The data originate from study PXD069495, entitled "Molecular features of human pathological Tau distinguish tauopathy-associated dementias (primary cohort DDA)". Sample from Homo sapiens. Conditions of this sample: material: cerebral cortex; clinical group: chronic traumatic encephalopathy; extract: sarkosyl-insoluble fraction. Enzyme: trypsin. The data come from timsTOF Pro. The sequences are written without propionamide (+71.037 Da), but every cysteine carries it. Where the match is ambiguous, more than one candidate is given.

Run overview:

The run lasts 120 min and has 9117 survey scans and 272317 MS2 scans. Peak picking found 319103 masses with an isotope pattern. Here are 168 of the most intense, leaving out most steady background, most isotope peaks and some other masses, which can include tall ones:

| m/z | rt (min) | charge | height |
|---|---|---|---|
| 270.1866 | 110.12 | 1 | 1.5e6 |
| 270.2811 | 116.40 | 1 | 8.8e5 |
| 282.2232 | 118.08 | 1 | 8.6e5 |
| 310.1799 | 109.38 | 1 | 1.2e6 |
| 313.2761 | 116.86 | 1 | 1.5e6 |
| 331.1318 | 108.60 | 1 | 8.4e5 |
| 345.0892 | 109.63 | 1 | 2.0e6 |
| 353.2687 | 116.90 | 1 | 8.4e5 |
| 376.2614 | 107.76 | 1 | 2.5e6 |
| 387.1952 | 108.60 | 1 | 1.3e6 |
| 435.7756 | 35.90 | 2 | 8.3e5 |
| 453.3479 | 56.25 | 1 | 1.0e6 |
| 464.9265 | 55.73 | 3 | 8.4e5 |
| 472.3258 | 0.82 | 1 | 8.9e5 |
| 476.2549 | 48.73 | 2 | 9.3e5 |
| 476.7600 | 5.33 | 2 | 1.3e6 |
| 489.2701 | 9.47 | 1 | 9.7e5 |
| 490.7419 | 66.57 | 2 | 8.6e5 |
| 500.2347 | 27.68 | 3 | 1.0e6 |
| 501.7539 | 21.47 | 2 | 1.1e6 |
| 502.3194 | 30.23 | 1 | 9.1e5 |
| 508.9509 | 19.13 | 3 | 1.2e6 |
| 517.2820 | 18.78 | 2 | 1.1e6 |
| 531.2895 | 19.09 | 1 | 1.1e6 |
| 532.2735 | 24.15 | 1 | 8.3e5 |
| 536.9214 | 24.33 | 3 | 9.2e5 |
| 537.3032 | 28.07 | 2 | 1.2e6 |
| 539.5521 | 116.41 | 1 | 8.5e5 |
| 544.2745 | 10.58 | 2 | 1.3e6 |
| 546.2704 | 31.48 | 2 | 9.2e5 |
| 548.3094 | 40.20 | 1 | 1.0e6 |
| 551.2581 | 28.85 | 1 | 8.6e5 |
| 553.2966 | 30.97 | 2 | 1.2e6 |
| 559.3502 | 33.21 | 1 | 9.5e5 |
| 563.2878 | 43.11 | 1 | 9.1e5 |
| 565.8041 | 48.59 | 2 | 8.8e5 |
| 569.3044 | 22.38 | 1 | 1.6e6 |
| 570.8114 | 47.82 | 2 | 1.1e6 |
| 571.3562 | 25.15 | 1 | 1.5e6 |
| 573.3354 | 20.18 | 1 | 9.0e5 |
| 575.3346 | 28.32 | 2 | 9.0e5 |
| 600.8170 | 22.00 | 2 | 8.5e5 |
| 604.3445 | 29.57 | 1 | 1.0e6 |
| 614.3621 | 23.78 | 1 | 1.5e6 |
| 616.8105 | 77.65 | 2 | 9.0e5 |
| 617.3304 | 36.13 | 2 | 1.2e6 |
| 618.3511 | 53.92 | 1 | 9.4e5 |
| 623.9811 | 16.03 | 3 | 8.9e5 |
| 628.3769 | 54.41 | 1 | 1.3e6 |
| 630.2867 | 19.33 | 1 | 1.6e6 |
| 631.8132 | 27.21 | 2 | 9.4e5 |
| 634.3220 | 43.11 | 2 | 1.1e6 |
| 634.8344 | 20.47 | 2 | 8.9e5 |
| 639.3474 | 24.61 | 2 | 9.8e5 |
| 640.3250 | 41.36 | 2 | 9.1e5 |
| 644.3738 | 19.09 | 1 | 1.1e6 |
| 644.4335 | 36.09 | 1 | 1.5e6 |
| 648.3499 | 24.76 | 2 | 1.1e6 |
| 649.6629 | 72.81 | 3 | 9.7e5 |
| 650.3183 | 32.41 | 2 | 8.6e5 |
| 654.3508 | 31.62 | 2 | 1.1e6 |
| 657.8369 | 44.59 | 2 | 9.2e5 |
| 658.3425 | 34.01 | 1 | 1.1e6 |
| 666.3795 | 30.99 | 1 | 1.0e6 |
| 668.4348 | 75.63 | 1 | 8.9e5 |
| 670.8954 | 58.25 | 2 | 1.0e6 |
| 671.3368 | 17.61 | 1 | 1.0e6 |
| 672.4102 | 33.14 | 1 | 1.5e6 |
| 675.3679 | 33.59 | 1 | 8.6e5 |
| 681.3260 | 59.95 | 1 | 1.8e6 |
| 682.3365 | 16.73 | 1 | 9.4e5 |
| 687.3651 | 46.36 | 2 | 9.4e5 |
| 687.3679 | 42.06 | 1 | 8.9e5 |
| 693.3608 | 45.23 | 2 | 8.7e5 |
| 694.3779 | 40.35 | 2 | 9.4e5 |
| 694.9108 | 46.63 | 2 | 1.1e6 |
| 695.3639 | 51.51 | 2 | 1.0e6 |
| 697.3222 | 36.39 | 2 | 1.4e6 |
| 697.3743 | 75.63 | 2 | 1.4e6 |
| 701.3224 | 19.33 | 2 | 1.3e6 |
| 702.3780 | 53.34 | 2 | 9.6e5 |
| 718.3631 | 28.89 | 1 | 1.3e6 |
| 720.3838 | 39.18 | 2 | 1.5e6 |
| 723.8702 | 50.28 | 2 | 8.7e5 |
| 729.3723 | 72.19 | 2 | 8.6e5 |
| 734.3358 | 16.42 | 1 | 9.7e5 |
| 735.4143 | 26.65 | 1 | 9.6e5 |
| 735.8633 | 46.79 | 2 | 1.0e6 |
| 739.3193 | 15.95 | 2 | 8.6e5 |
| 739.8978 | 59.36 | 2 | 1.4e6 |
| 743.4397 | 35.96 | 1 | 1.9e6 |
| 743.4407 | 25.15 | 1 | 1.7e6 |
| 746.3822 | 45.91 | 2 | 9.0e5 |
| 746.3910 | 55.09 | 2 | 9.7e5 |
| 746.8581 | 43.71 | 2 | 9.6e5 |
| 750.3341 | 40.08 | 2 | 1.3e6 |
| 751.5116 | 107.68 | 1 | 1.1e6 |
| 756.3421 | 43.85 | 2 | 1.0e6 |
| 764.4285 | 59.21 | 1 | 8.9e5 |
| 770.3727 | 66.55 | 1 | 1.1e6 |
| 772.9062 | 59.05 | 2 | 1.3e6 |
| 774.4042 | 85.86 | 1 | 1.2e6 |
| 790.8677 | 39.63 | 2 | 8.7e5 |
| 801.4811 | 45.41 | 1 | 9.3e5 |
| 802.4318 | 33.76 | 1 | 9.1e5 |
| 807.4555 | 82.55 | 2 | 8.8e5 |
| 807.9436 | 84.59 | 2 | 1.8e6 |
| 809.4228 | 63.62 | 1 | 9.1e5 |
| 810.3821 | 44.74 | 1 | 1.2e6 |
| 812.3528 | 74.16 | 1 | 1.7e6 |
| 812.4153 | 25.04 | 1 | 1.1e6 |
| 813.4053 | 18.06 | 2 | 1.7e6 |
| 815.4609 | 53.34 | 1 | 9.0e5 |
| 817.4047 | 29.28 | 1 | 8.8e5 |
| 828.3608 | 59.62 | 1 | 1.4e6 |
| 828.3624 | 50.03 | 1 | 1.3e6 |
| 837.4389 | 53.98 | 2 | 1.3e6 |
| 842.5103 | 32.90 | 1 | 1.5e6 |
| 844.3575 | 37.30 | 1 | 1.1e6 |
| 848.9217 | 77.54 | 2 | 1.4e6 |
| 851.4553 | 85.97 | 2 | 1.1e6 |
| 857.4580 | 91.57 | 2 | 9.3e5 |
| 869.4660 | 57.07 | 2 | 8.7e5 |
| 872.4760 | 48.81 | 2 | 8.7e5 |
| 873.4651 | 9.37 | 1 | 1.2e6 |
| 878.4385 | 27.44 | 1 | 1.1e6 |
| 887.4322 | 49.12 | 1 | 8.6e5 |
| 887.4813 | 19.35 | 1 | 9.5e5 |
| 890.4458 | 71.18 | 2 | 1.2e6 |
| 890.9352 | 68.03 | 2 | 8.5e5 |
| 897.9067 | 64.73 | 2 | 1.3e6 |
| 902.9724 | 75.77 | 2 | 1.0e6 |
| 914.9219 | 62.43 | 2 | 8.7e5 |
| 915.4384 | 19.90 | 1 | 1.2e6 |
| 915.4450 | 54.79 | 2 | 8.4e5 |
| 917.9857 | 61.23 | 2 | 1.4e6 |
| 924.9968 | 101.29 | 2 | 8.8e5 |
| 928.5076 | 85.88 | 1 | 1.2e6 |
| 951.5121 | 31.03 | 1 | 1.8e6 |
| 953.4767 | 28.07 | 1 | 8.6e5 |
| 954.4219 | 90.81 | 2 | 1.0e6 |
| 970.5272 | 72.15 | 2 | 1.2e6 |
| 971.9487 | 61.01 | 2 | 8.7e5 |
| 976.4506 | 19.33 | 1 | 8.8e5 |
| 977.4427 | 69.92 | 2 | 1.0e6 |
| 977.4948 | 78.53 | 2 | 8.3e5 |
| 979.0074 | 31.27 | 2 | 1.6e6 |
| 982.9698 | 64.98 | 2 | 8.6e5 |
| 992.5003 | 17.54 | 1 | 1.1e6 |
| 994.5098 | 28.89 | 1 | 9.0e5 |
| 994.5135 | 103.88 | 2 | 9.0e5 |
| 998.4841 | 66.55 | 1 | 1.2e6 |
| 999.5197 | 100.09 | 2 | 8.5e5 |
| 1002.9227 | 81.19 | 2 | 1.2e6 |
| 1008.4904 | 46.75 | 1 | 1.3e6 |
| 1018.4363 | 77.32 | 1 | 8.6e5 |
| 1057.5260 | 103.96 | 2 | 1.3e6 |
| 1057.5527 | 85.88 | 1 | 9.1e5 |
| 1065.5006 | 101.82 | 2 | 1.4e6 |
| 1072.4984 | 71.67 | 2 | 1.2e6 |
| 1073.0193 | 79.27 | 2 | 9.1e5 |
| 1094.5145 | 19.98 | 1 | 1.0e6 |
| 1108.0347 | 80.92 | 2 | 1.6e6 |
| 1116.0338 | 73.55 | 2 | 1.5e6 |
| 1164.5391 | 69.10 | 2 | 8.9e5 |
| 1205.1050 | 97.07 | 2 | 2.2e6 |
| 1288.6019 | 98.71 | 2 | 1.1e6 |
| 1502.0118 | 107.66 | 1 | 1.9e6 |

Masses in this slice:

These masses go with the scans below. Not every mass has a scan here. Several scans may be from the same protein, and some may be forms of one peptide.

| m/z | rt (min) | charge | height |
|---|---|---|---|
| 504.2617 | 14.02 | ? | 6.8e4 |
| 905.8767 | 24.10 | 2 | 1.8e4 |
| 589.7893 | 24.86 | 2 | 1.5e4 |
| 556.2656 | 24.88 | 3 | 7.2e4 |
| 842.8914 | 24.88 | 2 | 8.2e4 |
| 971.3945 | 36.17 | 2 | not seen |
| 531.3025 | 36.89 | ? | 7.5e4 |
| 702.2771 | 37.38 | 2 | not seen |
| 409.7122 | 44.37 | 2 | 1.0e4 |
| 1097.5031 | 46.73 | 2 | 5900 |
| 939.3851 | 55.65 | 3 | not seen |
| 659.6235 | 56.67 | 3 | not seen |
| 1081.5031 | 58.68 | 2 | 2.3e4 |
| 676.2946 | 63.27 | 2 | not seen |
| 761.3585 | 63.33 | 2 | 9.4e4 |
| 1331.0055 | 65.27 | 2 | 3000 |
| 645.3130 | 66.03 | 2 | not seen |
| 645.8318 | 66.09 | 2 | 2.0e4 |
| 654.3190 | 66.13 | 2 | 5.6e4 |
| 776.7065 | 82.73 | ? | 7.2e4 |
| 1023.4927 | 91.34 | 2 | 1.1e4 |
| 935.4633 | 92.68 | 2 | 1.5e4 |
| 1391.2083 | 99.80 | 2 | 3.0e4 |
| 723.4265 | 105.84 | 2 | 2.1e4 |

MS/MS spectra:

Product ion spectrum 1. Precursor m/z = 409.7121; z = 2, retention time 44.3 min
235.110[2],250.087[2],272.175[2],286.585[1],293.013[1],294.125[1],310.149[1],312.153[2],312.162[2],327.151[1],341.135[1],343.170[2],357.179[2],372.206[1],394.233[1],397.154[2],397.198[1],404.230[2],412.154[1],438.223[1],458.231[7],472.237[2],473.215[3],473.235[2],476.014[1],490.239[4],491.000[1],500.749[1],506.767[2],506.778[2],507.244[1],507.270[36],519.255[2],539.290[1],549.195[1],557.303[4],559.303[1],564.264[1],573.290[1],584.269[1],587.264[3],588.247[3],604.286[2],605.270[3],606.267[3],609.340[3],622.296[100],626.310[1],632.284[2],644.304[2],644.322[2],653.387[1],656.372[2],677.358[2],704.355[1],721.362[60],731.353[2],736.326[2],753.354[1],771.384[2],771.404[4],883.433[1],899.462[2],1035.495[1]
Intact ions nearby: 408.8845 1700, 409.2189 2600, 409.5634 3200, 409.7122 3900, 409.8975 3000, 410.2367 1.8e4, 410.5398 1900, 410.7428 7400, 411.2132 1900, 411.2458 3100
Call: PVDFQGR
Estimated confidence: 0.95
Protein: Heterogeneous nuclear ribonucleoprotein H2 (HNRNPH2, P55795) (or a close relative)
Ion assignments: 507.27 -> y4, 622.30 -> y5 +D, 721.36 -> y6 +V, 312.15 -> b3 +PVD, 644.30 -> b6 +FQG, 343.17 -> y3-NH3, 490.24 -> y4-NH3, 604.29 -> y5-H2O, 605.27 -> y5-NH3

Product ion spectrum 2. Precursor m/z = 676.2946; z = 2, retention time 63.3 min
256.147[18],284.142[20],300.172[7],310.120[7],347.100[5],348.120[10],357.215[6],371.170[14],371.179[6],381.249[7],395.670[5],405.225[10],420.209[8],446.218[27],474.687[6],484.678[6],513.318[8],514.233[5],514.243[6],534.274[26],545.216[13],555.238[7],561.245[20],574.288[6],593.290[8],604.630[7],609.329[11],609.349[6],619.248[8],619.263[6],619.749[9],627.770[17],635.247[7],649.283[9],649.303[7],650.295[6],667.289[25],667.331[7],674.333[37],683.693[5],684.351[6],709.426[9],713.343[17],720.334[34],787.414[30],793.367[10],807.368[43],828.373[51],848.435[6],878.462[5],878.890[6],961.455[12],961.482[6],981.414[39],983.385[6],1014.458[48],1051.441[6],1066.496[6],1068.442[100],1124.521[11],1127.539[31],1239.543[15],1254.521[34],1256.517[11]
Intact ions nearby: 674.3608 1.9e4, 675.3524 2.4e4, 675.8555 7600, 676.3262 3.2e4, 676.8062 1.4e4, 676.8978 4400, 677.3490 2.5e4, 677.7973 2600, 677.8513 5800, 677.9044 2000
Call: PWSCSADEVMR
Estimated confidence: 0.99
Protein: Heterogeneous nuclear ribonucleoprotein H2 (HNRNPH2, P55795)
Ion assignments: 405.23 -> y3 +VMR, 534.27 -> y4 +E, 649.30 -> y5 +D, 720.33 -> y6 +A, 807.37 -> y7 +S, 981.41 -> y8 +C, 1068.44 -> y9 +S, 1254.52 -> y10 +W, 627.77 -> y10 2+, 284.14 -> b2 +PW, 371.17 -> b3 +S, 545.22 -> b4 +C, 395.67 -> y7-NH3 2+, 619.25 -> y10-NH3 2+, 256.15 -> a2, 667.29 -> precursor-H2O 2+, 619.75 -> y10-NH3 2+ 13C

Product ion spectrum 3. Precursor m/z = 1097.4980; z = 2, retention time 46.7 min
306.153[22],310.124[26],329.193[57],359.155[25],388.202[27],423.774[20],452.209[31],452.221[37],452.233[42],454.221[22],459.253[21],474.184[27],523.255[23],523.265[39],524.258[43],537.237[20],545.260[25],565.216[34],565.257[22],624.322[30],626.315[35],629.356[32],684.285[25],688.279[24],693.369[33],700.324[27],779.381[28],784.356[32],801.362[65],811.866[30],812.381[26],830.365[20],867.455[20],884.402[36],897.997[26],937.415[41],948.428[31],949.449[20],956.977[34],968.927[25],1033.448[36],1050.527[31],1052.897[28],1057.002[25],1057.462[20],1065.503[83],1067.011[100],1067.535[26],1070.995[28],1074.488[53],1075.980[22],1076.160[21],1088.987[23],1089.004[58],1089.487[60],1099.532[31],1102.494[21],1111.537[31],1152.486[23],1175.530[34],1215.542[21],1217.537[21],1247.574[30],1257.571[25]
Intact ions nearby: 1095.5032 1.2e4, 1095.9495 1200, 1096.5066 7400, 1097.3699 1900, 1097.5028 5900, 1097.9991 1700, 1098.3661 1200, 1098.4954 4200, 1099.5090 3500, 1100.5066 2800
Call: VTGEADVEFATHEDAVAAM[+15.9949]SK
Estimated confidence: 0.75
Next best: VTGEADVEFATHEDAVAAM[+31.9898]AK [0.05]
The fragments do not clearly separate these candidates.
Ion assignments (first sequence): 452.22 -> y4, 523.26 -> y5 +A, 693.37 -> y7 +AV, 937.42 -> y9 +ED, 1074.49 -> y10 +H, 1175.53 -> y11 +T, 968.93 -> y18 2+, 801.36 -> b8, 948.43 -> b9 +F, 1257.57 -> b12 +ATH, 459.25 -> y5-CH4SO, 1057.46 -> y10-NH3, 1111.54 -> y11-CH4SO, 1102.49 -> b11-H2O, 1065.50 -> precursor-CH4SO 2+, 1088.99 -> precursor-NH3 2+, 359.16 -> int TGEA

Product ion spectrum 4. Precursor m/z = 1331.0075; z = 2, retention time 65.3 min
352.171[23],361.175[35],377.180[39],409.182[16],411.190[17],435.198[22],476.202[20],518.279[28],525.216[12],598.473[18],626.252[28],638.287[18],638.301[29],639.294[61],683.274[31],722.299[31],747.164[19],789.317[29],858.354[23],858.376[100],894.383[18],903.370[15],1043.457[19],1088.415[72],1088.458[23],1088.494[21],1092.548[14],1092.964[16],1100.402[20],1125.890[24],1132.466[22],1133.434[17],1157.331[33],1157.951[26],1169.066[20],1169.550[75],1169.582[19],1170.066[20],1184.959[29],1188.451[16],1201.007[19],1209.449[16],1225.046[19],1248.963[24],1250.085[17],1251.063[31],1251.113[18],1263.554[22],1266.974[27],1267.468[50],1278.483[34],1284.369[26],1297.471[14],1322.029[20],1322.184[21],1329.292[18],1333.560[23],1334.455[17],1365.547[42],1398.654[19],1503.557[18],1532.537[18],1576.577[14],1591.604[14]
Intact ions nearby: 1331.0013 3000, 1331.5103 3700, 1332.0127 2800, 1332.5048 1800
Call: GAYGGGYGGYDDYGGYN[+0.9840]DGYGFGSDR
Estimated confidence: 0.65
Protein: Heterogeneous nuclear ribonucleoprotein H2 (HNRNPH2, P55795), if the peptide is right
Ion assignments: 377.18 -> y3 +SDR, 638.29 -> y6 +GFG, 858.38 -> y8 +GY, 1088.42 -> y10 +N[+0.9840]D, 1365.55 -> y13 +GGY, 1266.97 -> y24 2+, 626.25 -> b7, 683.27 -> b8 +G, 903.37 -> b10 +GY, 1133.43 -> b12 +DD, 722.30 -> b9-H2O, 1278.48 -> b13-H2O, 1267.47 -> y24 2+ 13C

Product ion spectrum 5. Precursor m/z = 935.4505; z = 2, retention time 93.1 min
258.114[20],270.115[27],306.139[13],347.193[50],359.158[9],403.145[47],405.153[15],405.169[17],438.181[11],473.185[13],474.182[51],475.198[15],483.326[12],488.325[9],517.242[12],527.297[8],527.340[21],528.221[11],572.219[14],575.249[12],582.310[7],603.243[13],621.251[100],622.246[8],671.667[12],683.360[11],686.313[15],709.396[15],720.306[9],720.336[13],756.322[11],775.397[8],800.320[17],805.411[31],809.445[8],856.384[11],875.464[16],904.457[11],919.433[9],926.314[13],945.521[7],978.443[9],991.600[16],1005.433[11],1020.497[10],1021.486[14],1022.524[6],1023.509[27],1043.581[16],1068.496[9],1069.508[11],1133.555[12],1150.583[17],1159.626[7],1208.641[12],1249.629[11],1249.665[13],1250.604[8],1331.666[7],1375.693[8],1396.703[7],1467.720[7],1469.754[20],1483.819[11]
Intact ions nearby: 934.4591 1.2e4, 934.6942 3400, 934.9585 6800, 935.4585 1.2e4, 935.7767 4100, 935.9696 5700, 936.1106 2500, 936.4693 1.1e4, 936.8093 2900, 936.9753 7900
Call: [+27.9949]-STGEAFVQFASQEIAEK
Estimated confidence: 0.40
Protein: Heterogeneous nuclear ribonucleoprotein H2 (HNRNPH2, P55795) (or a close relative), if the peptide is right
Ion assignments: 347.19 -> y3 +AEK, 875.46 -> y8, 1022.52 -> y9 +F, 1150.58 -> y10 +Q, 1249.63 -> y11 +V, 1396.70 -> y12 +F, 1467.72 -> y13 +A, 403.15 -> b4, 474.18 -> b5 +A, 621.25 -> b6 +F, 720.31 -> b7 +V, 1133.56 -> y10-NH3, 603.24 -> b6-H2O, 359.16 -> int TGEA

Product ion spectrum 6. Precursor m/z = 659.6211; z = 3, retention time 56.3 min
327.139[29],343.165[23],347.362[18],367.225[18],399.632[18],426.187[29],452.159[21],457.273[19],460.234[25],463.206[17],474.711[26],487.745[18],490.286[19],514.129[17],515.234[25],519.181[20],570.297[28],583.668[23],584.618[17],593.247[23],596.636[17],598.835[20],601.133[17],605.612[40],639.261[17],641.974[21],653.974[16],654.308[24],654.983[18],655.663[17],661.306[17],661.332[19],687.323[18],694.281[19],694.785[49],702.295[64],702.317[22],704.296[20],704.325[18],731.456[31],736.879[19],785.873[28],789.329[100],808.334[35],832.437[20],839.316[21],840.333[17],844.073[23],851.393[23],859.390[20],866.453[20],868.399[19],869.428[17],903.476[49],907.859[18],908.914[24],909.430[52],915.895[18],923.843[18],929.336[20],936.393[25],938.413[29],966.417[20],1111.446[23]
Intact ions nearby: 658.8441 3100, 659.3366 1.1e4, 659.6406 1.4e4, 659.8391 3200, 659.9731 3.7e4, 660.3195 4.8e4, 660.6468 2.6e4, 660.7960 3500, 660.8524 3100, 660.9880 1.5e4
Call: FGRDLN[+0.9840]YCFSGMSDHR
Estimated confidence: 0.45
Next best: FGRDLNYCFSGMSDHR picked at isotope +1 [0.20]
Either deamidation, or the instrument picked a heavier isotope.
Protein: Heterogeneous nuclear ribonucleoprotein H2 (HNRNPH2, P55795) (or a close relative), if the peptide is right
Ion assignments (first sequence): 702.30 -> y6, 789.33 -> y7 +S, 936.39 -> y8 +F, 704.33 -> b6

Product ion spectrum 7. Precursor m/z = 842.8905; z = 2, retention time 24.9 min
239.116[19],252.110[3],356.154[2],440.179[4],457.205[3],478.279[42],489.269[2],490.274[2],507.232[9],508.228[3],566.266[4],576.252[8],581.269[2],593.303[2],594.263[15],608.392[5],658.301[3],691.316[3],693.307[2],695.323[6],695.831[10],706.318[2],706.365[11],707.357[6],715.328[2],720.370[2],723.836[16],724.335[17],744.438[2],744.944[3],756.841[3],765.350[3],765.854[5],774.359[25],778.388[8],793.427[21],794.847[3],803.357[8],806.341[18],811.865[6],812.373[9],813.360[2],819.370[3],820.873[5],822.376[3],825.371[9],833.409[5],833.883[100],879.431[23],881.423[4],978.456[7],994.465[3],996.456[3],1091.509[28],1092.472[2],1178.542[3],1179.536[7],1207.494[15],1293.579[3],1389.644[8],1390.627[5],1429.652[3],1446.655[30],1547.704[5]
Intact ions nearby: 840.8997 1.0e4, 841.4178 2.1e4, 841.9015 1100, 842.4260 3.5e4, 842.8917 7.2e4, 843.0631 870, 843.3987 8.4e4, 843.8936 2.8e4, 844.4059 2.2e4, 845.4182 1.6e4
Call: HTGPNSPDTANDGFVR
Estimated confidence: 0.99
Protein: Heterogeneous nuclear ribonucleoprotein H2 (HNRNPH2, P55795) (or a close relative)
Ion assignments: 478.28 -> y4, 593.30 -> y5 +D, 707.36 -> y6 +N, 778.39 -> y7 +A, 879.43 -> y8 +T, 994.47 -> y9 +D, 1091.51 -> y10 +P, 1178.54 -> y11 +S, 1389.64 -> y13 +PN, 695.32 -> y13 2+, 1446.66 -> y14 +G, 723.84 -> y14 2+, 1547.70 -> y15 +T, 774.36 -> y15 2+, 239.12 -> b2 +HT, 507.23 -> b5 +GPN, 594.26 -> b6 +S, 691.32 -> b7 +P, 806.34 -> b8 +D, 1092.47 -> b11 +TAN, 1207.49 -> b12 +D, 581.27 -> y11-NH3 2+, 1429.65 -> y14-NH3, 715.33 -> y14-NH3 2+, 765.35 -> y15-H2O 2+, 765.85 -> y15-NH3 2+, 576.25 -> b6-H2O, 566.27 -> a6, 833.88 -> precursor-H2O 2+, 356.15 -> int GPNS, 695.83 -> y13 2+ 13C, 724.34 -> y14 2+ 13C

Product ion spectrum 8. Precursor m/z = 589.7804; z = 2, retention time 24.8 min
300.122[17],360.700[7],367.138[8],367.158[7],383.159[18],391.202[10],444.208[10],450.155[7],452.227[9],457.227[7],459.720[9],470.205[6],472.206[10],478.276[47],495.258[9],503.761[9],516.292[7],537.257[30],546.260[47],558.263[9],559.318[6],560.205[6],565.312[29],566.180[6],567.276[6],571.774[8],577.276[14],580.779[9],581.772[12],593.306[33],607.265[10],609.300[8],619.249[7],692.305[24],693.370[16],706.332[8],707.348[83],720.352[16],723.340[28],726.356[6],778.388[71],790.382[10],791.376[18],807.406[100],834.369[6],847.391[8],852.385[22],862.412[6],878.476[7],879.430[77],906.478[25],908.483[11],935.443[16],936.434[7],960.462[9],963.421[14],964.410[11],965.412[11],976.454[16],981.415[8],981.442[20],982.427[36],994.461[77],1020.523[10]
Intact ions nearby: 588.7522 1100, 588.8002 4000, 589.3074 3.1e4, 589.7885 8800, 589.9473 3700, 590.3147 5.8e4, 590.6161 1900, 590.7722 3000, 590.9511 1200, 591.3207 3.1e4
Against scan 7, the neutral mass is about 506.22 Da lighter. The two peak together, so the shorter may have broken off the longer in the ion source. Recurring here: scan 7's y4, y5, y6, y7, y8 and y9. Moved by the same mass: scan 7's b8 to 300.12 (b3 here).
Call: SPDTANDGFVR
Estimated confidence: 0.99
Protein: Heterogeneous nuclear ribonucleoprotein H2 (HNRNPH2, P55795) (or a close relative)
Ion assignments: 478.28 -> y4, 593.31 -> y5 +D, 707.35 -> y6 +N, 778.39 -> y7 +A, 879.43 -> y8 +T, 994.46 -> y9 +D, 546.26 -> y10 2+ +P, 300.12 -> b3 +SPD, 472.21 -> b5 +TA, 862.41 -> y8-NH3, 976.45 -> y9-H2O, 537.26 -> y10-H2O 2+, 383.16 -> b4-H2O, 444.21 -> a5, 580.78 -> precursor-H2O 2+

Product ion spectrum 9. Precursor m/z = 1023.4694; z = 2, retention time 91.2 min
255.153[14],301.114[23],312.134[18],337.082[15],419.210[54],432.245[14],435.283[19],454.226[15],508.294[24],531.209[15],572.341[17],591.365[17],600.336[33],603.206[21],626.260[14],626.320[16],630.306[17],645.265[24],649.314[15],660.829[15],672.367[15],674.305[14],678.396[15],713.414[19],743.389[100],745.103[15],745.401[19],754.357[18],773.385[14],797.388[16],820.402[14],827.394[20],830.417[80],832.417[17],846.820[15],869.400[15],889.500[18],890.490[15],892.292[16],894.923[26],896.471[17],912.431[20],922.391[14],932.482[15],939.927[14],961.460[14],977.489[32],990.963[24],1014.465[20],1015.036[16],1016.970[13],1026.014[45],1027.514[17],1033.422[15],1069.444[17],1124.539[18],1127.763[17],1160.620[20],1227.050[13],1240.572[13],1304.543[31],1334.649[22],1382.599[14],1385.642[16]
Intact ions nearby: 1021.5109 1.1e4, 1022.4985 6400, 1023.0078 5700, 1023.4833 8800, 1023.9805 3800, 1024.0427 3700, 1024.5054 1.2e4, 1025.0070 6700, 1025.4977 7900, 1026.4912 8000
Call: ATENDIYN[+0.9840]FFSPLNPM[+15.9949]R
Estimated confidence: 0.50
Next best: ATEN[+0.9840]DIYNFFSPLNPM[+15.9949]R [0.10]; ATENDIYN[+0.9840]FFSPLNP[+15.9949]MR [0.05]
Too few site-determining ions to place the modification firmly.
Protein: Heterogeneous nuclear ribonucleoprotein H2 (HNRNPH2, P55795), if the peptide is right
Ion assignments (first sequence): 419.21 -> y3 +PM[+15.9949]R, 743.39 -> y6 +PLN, 830.42 -> y7 +S, 977.49 -> y8 +F, 1124.54 -> y9 +F, 531.21 -> b5, 922.39 -> b8 +IYN[+0.9840], 1069.44 -> b9 +F, 1385.64 -> y11-NH3, 1382.60 -> b12-H2O, 1014.47 -> precursor-H2O 2+

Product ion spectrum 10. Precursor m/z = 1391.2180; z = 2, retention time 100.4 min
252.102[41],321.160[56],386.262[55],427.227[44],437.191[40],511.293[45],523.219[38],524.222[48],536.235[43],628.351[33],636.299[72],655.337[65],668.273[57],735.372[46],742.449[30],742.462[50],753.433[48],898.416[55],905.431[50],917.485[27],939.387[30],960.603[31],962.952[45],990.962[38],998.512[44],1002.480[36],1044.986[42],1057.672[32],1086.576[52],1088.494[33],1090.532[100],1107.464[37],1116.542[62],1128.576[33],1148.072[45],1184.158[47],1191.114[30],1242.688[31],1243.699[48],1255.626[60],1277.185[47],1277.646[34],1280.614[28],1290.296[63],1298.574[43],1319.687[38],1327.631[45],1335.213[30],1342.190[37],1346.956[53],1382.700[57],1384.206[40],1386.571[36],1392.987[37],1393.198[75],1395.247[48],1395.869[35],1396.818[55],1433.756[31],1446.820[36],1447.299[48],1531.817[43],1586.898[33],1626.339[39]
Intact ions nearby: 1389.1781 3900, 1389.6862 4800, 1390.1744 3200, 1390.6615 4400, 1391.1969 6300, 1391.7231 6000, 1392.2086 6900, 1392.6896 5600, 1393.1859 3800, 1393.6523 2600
Call: VILSTNIAETSITINDVVYVIDSCK
Estimated confidence: 0.90
Protein: ATP-dependent RNA helicase A (DHX9, Q08211)
Ion assignments: 321.16 -> y2 +CK, 523.22 -> y4 +DS, 636.30 -> y5 +I, 735.37 -> y6 +V, 898.42 -> y7 +Y, 1242.69 -> b12, 1382.70 -> precursor-NH3 2+, 1243.70 -> b12 13C

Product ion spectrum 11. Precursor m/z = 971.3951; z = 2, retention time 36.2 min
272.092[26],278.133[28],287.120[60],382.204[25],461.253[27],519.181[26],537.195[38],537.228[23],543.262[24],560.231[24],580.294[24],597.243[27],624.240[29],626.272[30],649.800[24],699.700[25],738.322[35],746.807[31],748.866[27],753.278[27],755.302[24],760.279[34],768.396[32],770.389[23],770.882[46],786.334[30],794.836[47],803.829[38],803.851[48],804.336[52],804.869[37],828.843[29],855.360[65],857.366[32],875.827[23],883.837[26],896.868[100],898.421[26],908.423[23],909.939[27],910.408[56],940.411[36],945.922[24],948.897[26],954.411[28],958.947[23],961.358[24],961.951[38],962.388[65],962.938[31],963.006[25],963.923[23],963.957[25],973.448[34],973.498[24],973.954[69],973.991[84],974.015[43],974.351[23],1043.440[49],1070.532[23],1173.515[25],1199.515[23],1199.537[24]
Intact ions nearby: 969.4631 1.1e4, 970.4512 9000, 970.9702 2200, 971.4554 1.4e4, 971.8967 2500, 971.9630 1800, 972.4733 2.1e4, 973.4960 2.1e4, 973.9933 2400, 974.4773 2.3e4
Call: YGDGGSSFQSTTGHCVHM
Estimated confidence: 0.90
Protein: Heterogeneous nuclear ribonucleoprotein H2 (HNRNPH2, P55795)
Ion assignments: 287.12 -> y2 +HM, 560.23 -> y4 +CV, 855.36 -> y7 +TGH, 1043.44 -> y9 +ST, 746.81 -> y13 2+, 803.85 -> y15 2+ +GG, 537.20 -> b6, 896.87 -> b17 2+, 794.84 -> y15-H2O 2+, 519.18 -> b6-H2O, 753.28 -> b8-H2O, 962.39 -> precursor-H2O 2+

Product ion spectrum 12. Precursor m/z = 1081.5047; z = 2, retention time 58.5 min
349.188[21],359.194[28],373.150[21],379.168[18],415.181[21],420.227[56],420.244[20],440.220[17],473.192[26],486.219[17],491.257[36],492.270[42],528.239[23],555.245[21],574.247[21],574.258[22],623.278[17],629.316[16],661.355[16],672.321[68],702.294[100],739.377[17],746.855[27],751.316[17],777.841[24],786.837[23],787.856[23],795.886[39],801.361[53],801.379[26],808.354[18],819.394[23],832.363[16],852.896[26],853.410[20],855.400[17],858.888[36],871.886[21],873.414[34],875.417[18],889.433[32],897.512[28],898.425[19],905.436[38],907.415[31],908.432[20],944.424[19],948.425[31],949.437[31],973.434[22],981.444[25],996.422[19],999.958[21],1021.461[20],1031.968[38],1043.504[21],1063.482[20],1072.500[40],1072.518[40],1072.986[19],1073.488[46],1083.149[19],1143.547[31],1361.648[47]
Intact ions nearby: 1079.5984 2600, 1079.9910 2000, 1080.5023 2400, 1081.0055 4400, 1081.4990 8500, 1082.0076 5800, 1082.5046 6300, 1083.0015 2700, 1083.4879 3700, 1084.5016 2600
Call: VTGEADVEFATHEDAVAAMAK
Estimated confidence: 0.99
Protein: Heterogeneous nuclear ribonucleoprotein H2 (HNRNPH2, P55795)
Ion assignments: 349.19 -> y3 +MAK, 420.23 -> y4 +A, 491.26 -> y5 +A, 905.44 -> y9, 1143.55 -> y11 +TH, 1361.65 -> y13 +FA, 852.90 -> y16 2+ +DVE, 981.44 -> y19 2+ +GEA, 1031.97 -> y20 2+ +T, 672.32 -> b7, 801.36 -> b8 +E, 948.43 -> b9 +F, 751.32 -> b14 2+, 786.84 -> b15 2+ +A, 871.89 -> b17 2+ +VA, 907.42 -> b18 2+ +A, 944.42 -> y18-NH3 2+, 440.22 -> b5-H2O, 555.25 -> b6-H2O, 777.84 -> b15-H2O 2+, 1072.50 -> precursor-H2O 2+, 1072.99 -> precursor-NH3 2+, 415.18 -> int EADV, 949.44 -> b9 13C, 1073.49 -> precursor-NH3 2+ 13C

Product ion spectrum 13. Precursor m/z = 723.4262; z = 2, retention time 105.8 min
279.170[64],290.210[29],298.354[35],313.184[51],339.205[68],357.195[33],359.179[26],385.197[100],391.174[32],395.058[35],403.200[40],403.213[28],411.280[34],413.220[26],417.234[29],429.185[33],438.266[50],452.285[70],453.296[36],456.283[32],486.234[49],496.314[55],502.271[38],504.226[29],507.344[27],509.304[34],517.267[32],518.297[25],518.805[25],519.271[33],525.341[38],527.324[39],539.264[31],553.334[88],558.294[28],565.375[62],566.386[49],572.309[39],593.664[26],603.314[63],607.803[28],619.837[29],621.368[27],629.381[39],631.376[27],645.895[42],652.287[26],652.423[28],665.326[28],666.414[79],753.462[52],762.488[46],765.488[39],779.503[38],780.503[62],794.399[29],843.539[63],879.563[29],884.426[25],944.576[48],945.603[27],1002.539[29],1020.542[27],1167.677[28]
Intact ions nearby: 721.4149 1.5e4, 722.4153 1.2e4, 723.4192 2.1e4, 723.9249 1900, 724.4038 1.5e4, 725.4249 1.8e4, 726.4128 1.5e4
Call: GMTLVTPLQLLLF
Estimated confidence: 0.65
Protein: ATP-dependent RNA helicase A (DHX9, Q08211), if the peptide is right
Ion assignments: 279.17 -> y2 +LF, 843.54 -> y7, 944.58 -> y8 +T, 403.20 -> b4, 502.27 -> b5 +V, 603.31 -> b6 +T, 1167.68 -> b11, 385.20 -> b4-H2O

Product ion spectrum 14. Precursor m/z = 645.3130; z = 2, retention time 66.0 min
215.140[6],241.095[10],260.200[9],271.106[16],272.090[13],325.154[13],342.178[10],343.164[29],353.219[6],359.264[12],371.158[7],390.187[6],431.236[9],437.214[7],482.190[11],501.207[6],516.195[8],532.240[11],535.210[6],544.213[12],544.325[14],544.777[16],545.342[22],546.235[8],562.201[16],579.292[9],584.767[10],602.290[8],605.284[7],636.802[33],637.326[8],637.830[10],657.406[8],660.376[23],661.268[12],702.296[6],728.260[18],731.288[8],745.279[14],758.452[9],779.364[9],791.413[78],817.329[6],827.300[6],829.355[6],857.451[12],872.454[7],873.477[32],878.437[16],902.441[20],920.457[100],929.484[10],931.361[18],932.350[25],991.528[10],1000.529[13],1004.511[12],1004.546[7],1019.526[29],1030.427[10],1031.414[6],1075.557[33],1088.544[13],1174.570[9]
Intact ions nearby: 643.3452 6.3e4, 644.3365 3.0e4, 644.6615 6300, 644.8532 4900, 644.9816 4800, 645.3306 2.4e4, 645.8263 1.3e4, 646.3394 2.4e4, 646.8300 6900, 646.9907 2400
Call: SNS[-18.0106]VEMDWVLK
Estimated confidence: 0.85
Protein: Heterogeneous nuclear ribonucleoprotein H2 (HNRNPH2, P55795)
Ion assignments: 260.20 -> y2 +LK, 359.26 -> y3 +V, 545.34 -> y4 +W, 660.38 -> y5 +D, 791.41 -> y6 +M, 920.46 -> y7 +E, 1019.53 -> y8 +V, 1088.54 -> y9 +S[-18.0106], 544.78 -> y9 2+, 271.11 -> b3 +SNS[-18.0106], 745.28 -> b7, 931.36 -> b8 +W, 1030.43 -> b9 +V, 902.44 -> y7-H2O, 482.19 -> b5-NH3, 728.26 -> b7-NH3, 636.80 -> precursor-NH3 2+, 562.20 -> int EMDW

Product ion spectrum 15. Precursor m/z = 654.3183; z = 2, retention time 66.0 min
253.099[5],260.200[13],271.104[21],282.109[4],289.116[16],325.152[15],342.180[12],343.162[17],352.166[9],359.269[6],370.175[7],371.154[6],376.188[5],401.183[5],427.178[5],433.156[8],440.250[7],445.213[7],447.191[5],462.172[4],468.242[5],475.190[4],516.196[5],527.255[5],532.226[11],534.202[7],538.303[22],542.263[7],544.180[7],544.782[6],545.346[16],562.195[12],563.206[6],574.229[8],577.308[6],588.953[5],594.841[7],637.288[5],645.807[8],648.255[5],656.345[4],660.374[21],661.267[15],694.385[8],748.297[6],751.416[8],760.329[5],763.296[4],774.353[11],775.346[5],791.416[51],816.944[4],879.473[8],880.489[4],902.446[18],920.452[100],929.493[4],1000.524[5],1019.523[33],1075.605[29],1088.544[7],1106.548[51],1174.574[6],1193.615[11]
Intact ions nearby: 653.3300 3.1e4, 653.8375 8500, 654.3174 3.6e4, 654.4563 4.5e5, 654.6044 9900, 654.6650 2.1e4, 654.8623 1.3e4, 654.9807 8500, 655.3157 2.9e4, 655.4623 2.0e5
Compared with scan 14, this peptide measures about 18.01 Da heavier. The peaks in common include scan 14's y2, y3, y4, y5, y6, y7 and y8. Shifted by that mass: that scan's b3 to 289.12, b7 to 763.30, y9 to 1106.55.
Call: SNSVEMDWVLK
Estimated confidence: 0.99
Protein: Heterogeneous nuclear ribonucleoprotein H2 (HNRNPH2, P55795)
Ion assignments: 260.20 -> y2 +LK, 359.27 -> y3 +V, 545.35 -> y4 +W, 660.37 -> y5 +D, 791.42 -> y6 +M, 920.45 -> y7 +E, 1019.52 -> y8 +V, 1106.55 -> y9 +S, 289.12 -> b3 +SNS, 648.26 -> b6 +VEM, 763.30 -> b7 +D, 902.45 -> y7-H2O, 1088.54 -> y9-H2O, 544.78 -> y9-H2O 2+, 271.10 -> b3-H2O, 370.18 -> b4-H2O, 371.15 -> b4-NH3, 645.81 -> precursor-NH3 2+, 401.18 -> int DWV, 433.16 -> int MDW, 447.19 -> int SVEM, 475.19 -> int VEMD, 532.23 -> int MDWV, 562.20 -> int EMDW

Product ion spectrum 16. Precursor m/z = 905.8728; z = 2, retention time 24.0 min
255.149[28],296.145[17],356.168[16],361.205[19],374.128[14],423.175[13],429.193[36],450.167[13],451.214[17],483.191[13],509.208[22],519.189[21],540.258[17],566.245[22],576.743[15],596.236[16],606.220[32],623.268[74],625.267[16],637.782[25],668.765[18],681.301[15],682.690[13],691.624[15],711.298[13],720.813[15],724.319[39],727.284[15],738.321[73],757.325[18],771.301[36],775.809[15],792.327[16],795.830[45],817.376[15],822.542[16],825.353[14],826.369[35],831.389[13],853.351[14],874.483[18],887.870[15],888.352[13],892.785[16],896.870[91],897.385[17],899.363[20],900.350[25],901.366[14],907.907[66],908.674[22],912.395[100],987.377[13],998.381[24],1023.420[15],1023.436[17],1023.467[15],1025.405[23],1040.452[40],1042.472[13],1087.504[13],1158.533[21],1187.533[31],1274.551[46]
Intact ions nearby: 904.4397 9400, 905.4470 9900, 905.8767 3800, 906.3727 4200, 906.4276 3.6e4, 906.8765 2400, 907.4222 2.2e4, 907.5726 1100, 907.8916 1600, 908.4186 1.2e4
Against scan 11, this peptide measures about 131.04 Da lighter. Shifted by that mass, divided by the ion's charge: that scan's y4 to 429.19 (y3 here), y7 to 724.32 (y6 here), y9 to 912.40 (y8 here), y13 2+ to 681.30 (y12 2+ here), y15 2+ to 738.32 (y14 2+ here).
Call: YGDGGSSFQSTTGHCVH
Estimated confidence: 0.99
Protein: Heterogeneous nuclear ribonucleoprotein H2 (HNRNPH2, P55795)
Ion assignments: 255.15 -> y2 +VH, 429.19 -> y3 +C, 566.25 -> y4 +H, 623.27 -> y5 +G, 724.32 -> y6 +T, 825.35 -> y7 +T, 912.40 -> y8 +S, 1040.45 -> y9 +Q, 1187.53 -> y10 +F, 1274.55 -> y11 +S, 637.78 -> y11 2+, 681.30 -> y12 2+ +S, 738.32 -> y14 2+ +GG, 795.83 -> y15 2+ +D, 450.17 -> b5, 771.30 -> b8 +SSF, 899.36 -> b9 +Q, 1023.44 -> y9-NH3, 519.19 -> b6-H2O, 606.22 -> b7-H2O, 896.87 -> precursor-H2O 2+

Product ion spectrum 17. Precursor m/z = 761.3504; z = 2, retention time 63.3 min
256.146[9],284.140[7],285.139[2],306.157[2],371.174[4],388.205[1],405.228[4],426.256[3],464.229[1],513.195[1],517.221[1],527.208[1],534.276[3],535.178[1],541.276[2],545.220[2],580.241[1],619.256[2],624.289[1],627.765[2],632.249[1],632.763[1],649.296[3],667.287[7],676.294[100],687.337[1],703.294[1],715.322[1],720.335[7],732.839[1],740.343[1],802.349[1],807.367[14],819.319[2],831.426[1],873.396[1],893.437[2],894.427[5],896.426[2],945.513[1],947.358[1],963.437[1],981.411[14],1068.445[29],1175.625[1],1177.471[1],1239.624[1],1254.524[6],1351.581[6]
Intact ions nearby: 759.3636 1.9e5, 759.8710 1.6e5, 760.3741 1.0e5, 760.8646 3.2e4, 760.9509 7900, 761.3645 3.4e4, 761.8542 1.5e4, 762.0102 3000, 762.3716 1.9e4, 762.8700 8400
Compared with scan 2, this peptide measures about 170.11 Da heavier. The peaks in common include scan 2's y4, y5, y6, y7, y8, y9, y10 and y10 2+. Moved by the same mass: that scan's b3 to 541.28 (b5 here), b4 to 715.32 (b6 here).
Call: GLPWSCSADEVMR
Estimated confidence: 0.99
Protein: Heterogeneous nuclear ribonucleoprotein H2 (HNRNPH2, P55795)
Ion assignments: 306.16 -> y2 +MR, 405.23 -> y3 +V, 534.28 -> y4 +E, 649.30 -> y5 +D, 720.34 -> y6 +A, 807.37 -> y7 +S, 981.41 -> y8 +C, 1068.45 -> y9 +S, 1254.52 -> y10 +W, 627.77 -> y10 2+, 1351.58 -> y11 +P, 676.29 -> y11 2+, 732.84 -> y12 2+ +L, 541.28 -> b5, 715.32 -> b6 +C, 802.35 -> b7 +S, 873.40 -> b8 +A, 388.21 -> y3-NH3, 619.26 -> y10-NH3 2+, 667.29 -> y11-H2O 2+, 256.15 -> int PW-CO, 284.14 -> int PW, 371.17 -> int PWS, 545.22 -> int PWSC, 632.25 -> int PWSCS

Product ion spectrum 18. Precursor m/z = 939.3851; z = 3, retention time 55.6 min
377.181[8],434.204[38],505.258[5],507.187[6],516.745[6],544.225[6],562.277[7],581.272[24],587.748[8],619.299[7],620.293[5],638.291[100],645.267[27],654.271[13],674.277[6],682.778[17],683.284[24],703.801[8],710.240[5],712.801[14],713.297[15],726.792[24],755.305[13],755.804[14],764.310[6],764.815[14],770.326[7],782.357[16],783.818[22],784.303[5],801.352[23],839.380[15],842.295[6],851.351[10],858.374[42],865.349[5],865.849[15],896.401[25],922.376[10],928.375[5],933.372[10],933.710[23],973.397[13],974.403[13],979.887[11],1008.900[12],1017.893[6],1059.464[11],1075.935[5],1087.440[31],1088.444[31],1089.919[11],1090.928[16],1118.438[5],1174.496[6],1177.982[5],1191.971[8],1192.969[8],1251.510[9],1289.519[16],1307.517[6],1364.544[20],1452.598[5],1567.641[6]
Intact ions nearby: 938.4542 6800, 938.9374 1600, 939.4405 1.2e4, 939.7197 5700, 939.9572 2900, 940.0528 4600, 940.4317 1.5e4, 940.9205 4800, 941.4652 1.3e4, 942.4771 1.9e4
Call: RGAYGGGYGGYDDYGGYNDGYGFGSDR
Estimated confidence: 0.99
Protein: Heterogeneous nuclear ribonucleoprotein H2 (HNRNPH2, P55795)
Ion assignments: 377.18 -> y3 +SDR, 434.20 -> y4 +G, 581.27 -> y5 +F, 638.29 -> y6 +G, 801.35 -> y7 +Y, 858.37 -> y8 +G, 973.40 -> y9 +D, 1087.44 -> y10 +N, 544.23 -> y10 2+, 1307.52 -> y12 +GY, 654.27 -> y12 2+, 1364.54 -> y13 +G, 682.78 -> y13 2+, 764.31 -> y14 2+ +Y, 1017.89 -> y19 2+, 505.26 -> b5, 562.28 -> b6 +G, 619.30 -> b7 +G, 782.36 -> b8 +Y, 839.38 -> b9 +G, 896.40 -> b10 +G, 1059.46 -> b11 +Y, 1174.50 -> b12 +D, 587.75 -> b12 2+, 1289.52 -> b13 +D, 645.27 -> b13 2+, 1452.60 -> b14 +Y, 726.79 -> b14 2+, 755.31 -> b15 2+ +G, 783.82 -> b16 2+ +G, 865.35 -> b17 2+ +Y, 922.38 -> b18 2+ +N, 979.89 -> b19 2+ +D, 1089.92 -> b21 2+ +GY, 1118.44 -> b22 2+ +G, 1191.97 -> b23 2+ +F, 674.28 -> y13-NH3 2+, 755.80 -> y14-NH3 2+, 1008.90 -> y19-H2O 2+, 1090.93 -> y20-NH3 2+, 933.37 -> precursor-H2O 3+, 933.71 -> precursor-NH3 3+, 683.28 -> y13 2+ 13C, 974.40 -> y9 13C, 1088.44 -> y10 13C

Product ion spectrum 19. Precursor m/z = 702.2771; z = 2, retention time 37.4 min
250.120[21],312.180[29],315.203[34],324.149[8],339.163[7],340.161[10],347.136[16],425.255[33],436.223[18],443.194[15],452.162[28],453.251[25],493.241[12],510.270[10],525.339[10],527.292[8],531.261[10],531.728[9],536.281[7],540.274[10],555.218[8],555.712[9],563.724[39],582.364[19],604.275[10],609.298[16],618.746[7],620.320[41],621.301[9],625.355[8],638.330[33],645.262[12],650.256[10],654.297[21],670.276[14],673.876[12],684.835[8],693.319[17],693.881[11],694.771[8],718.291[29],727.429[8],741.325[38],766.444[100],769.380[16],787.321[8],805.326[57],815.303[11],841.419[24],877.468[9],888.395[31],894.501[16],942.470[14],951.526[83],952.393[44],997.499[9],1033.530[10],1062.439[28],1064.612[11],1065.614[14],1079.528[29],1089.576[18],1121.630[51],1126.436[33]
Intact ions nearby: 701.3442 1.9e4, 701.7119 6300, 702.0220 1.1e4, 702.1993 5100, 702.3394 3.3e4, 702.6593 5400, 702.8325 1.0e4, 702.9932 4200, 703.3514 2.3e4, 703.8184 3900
Call: NYCFSGM[+15.9949]SDHR
Estimated confidence: 0.99
Protein: Heterogeneous nuclear ribonucleoprotein H2 (HNRNPH2, P55795) (or a close relative)
Ion assignments: 312.18 -> y2 +HR, 718.29 -> y6, 805.33 -> y7 +S, 952.39 -> y8 +F, 1126.44 -> y9 +C, 563.72 -> y9 2+, 645.26 -> y10 2+ +Y, 452.16 -> b3 +NYC, 654.30 -> y6-CH4SO, 741.33 -> y7-CH4SO, 787.32 -> y7-H2O, 888.40 -> y8-CH4SO, 1062.44 -> y9-CH4SO, 531.73 -> y9-CH4SO 2+, 555.22 -> y9-NH3 2+, 250.12 -> a2, 670.28 -> precursor-CH4SO 2+

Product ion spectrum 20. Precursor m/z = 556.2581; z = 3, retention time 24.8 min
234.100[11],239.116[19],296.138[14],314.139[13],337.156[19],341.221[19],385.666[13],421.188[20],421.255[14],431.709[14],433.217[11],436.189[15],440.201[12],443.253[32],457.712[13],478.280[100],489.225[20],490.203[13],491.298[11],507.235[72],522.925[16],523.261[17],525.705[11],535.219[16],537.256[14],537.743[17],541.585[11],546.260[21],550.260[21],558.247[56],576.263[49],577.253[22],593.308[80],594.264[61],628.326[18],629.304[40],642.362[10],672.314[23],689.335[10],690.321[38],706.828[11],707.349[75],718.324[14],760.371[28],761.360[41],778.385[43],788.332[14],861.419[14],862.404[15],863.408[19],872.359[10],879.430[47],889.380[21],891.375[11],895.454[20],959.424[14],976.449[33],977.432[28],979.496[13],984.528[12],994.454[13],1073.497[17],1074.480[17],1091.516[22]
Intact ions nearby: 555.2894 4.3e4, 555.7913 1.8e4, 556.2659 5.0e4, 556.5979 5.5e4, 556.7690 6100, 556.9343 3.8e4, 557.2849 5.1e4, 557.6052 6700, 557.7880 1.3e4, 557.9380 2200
Relative to scan 7, this peptide measures about 18.01 Da lighter. The peaks in common include that scan's b5, y4, y5, y6, y7, y8, y9 and y10. Moved by the same mass: that scan's b6 to 576.26, b8 to 788.33, b11 to 1074.48.
Call: HTGPNS[-18.0106]PDTANDGFVR
Estimated confidence: 0.70
Next best: HTGPNSPD[-18.0106]TANDGFVR [0.15]
Too few site-determining ions to place the modification firmly.
Protein: Heterogeneous nuclear ribonucleoprotein H2 (HNRNPH2, P55795) (or a close relative)
Ion assignments (first sequence): 421.26 -> y3 +FVR, 478.28 -> y4 +G, 593.31 -> y5 +D, 707.35 -> y6 +N, 778.39 -> y7 +A, 879.43 -> y8 +T, 994.45 -> y9 +D, 1091.52 -> y10 +P, 546.26 -> y10 2+, 239.12 -> b2 +HT, 296.14 -> b3 +G, 507.24 -> b5 +PN, 576.26 -> b6 +S[-18.0106], 337.16 -> b7 2+ +P, 788.33 -> b8 +D, 889.38 -> b9 +T, 1074.48 -> b11 +AN, 537.74 -> b11 2+, 689.34 -> y6-H2O, 690.32 -> y6-NH3, 760.37 -> y7-H2O, 761.36 -> y7-NH3, 861.42 -> y8-H2O, 862.40 -> y8-NH3, 431.71 -> y8-NH3 2+, 976.45 -> y9-H2O, 977.43 -> y9-NH3, 1073.50 -> y10-H2O, 537.26 -> y10-H2O 2+, 489.23 -> b5-H2O, 490.20 -> b5-NH3, 558.25 -> b6-H2O, 385.67 -> b8-H2O 2+, 872.36 -> b9-NH3, 436.19 -> b9-H2O 2+, 550.26 -> precursor-H2O 3+

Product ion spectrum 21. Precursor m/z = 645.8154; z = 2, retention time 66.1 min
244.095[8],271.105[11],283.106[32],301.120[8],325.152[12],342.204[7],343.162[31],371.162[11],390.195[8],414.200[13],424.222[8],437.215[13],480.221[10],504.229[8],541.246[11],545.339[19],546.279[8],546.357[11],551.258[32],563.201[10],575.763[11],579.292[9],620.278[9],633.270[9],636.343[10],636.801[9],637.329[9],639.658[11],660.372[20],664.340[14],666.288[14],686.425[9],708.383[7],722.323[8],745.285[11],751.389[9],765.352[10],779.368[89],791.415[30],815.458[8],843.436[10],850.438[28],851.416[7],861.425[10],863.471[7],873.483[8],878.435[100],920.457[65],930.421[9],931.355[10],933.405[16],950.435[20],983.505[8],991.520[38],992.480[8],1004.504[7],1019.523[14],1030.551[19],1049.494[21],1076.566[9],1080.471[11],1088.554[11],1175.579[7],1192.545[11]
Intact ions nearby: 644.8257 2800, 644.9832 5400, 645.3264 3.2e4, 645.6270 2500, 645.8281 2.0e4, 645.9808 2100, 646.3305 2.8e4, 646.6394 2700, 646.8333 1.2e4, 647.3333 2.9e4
Call: SN[-17.0265]SVEMDWVLK
Estimated confidence: 0.40
Protein: Heterogeneous nuclear ribonucleoprotein H2 (HNRNPH2, P55795), if the peptide is right
Ion assignments: 545.34 -> y4, 660.37 -> y5 +D, 791.42 -> y6 +M, 920.46 -> y7 +E, 1019.52 -> y8 +V, 371.16 -> b4, 1088.55 -> y9-H2O, 244.10 -> a3, 343.16 -> a4, 636.80 -> precursor-H2O 2+

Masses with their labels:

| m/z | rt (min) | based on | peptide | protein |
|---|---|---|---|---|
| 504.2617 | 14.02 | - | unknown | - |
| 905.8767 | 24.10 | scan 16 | YGDGGSSFQSTTGHCVH | HNRNPH2 |
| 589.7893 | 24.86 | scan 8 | SPDTANDGFVR | HNRNPH2 (or a close relative) |
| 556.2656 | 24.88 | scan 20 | HTGPNS[-18.0106]PDTANDGFVR (site uncertain) | HNRNPH2 (or a close relative) |
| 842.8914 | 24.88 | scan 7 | HTGPNSPDTANDGFVR | HNRNPH2 (or a close relative) |
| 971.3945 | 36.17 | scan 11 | YGDGGSSFQSTTGHCVHM | HNRNPH2 |
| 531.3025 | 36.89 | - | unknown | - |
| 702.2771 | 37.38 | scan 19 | NYCFSGM[+15.9949]SDHR | HNRNPH2 (or a close relative) |
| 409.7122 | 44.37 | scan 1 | PVDFQGR | HNRNPH2 (or a close relative) |
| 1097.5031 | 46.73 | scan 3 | VTGEADVEFATHEDAVAAM[+15.9949]SK (uncertain) | - |
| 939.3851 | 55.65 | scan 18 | RGAYGGGYGGYDDYGGYNDGYGFGSDR | HNRNPH2 |
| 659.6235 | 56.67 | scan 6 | FGRDLN[+0.9840]YCFSGMSDHR (only a guess) | HNRNPH2 (or a close relative), if the peptide is right |
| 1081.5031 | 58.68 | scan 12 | VTGEADVEFATHEDAVAAMAK | HNRNPH2 |
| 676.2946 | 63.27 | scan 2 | PWSCSADEVMR | HNRNPH2 |
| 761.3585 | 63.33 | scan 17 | GLPWSCSADEVMR | HNRNPH2 |
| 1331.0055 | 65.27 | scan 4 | GAYGGGYGGYDDYGGYN[+0.9840]DGYGFGSDR (uncertain) | HNRNPH2, if the peptide is right |
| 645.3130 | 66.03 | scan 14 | SNS[-18.0106]VEMDWVLK | HNRNPH2 |
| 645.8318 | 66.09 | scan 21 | SN[-17.0265]SVEMDWVLK (only a guess) | HNRNPH2, if the peptide is right |
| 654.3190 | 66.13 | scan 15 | SNSVEMDWVLK | HNRNPH2 |
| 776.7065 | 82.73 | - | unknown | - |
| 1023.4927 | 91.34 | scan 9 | ATENDIYN[+0.9840]FFSPLNPM[+15.9949]R (only a guess) | HNRNPH2, if the peptide is right |
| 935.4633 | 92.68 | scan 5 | [+27.9949]-STGEAFVQFASQEIAEK (only a guess) | HNRNPH2 (or a close relative), if the peptide is right |
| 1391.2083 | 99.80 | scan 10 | VILSTNIAETSITINDVVYVIDSCK | DHX9 |
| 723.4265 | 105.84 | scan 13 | GMTLVTPLQLLLF (uncertain) | DHX9, if the peptide is right |

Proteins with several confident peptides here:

- Scans 1, 2, 7, 8, 11, 12, 14, 15, 16, 17, 18, 19 and 20: 11 peptides of Heterogeneous nuclear ribonucleoprotein H2 (HNRNPH2, P55795). These scans cover residues 17-29, 88-114, 144-150, 233-259, 265-293 and 327-347 of its 449 residues. 4 of the peptides could also come from a close relative. Scans 4, 5, 6, 9 and 21 may belong here too.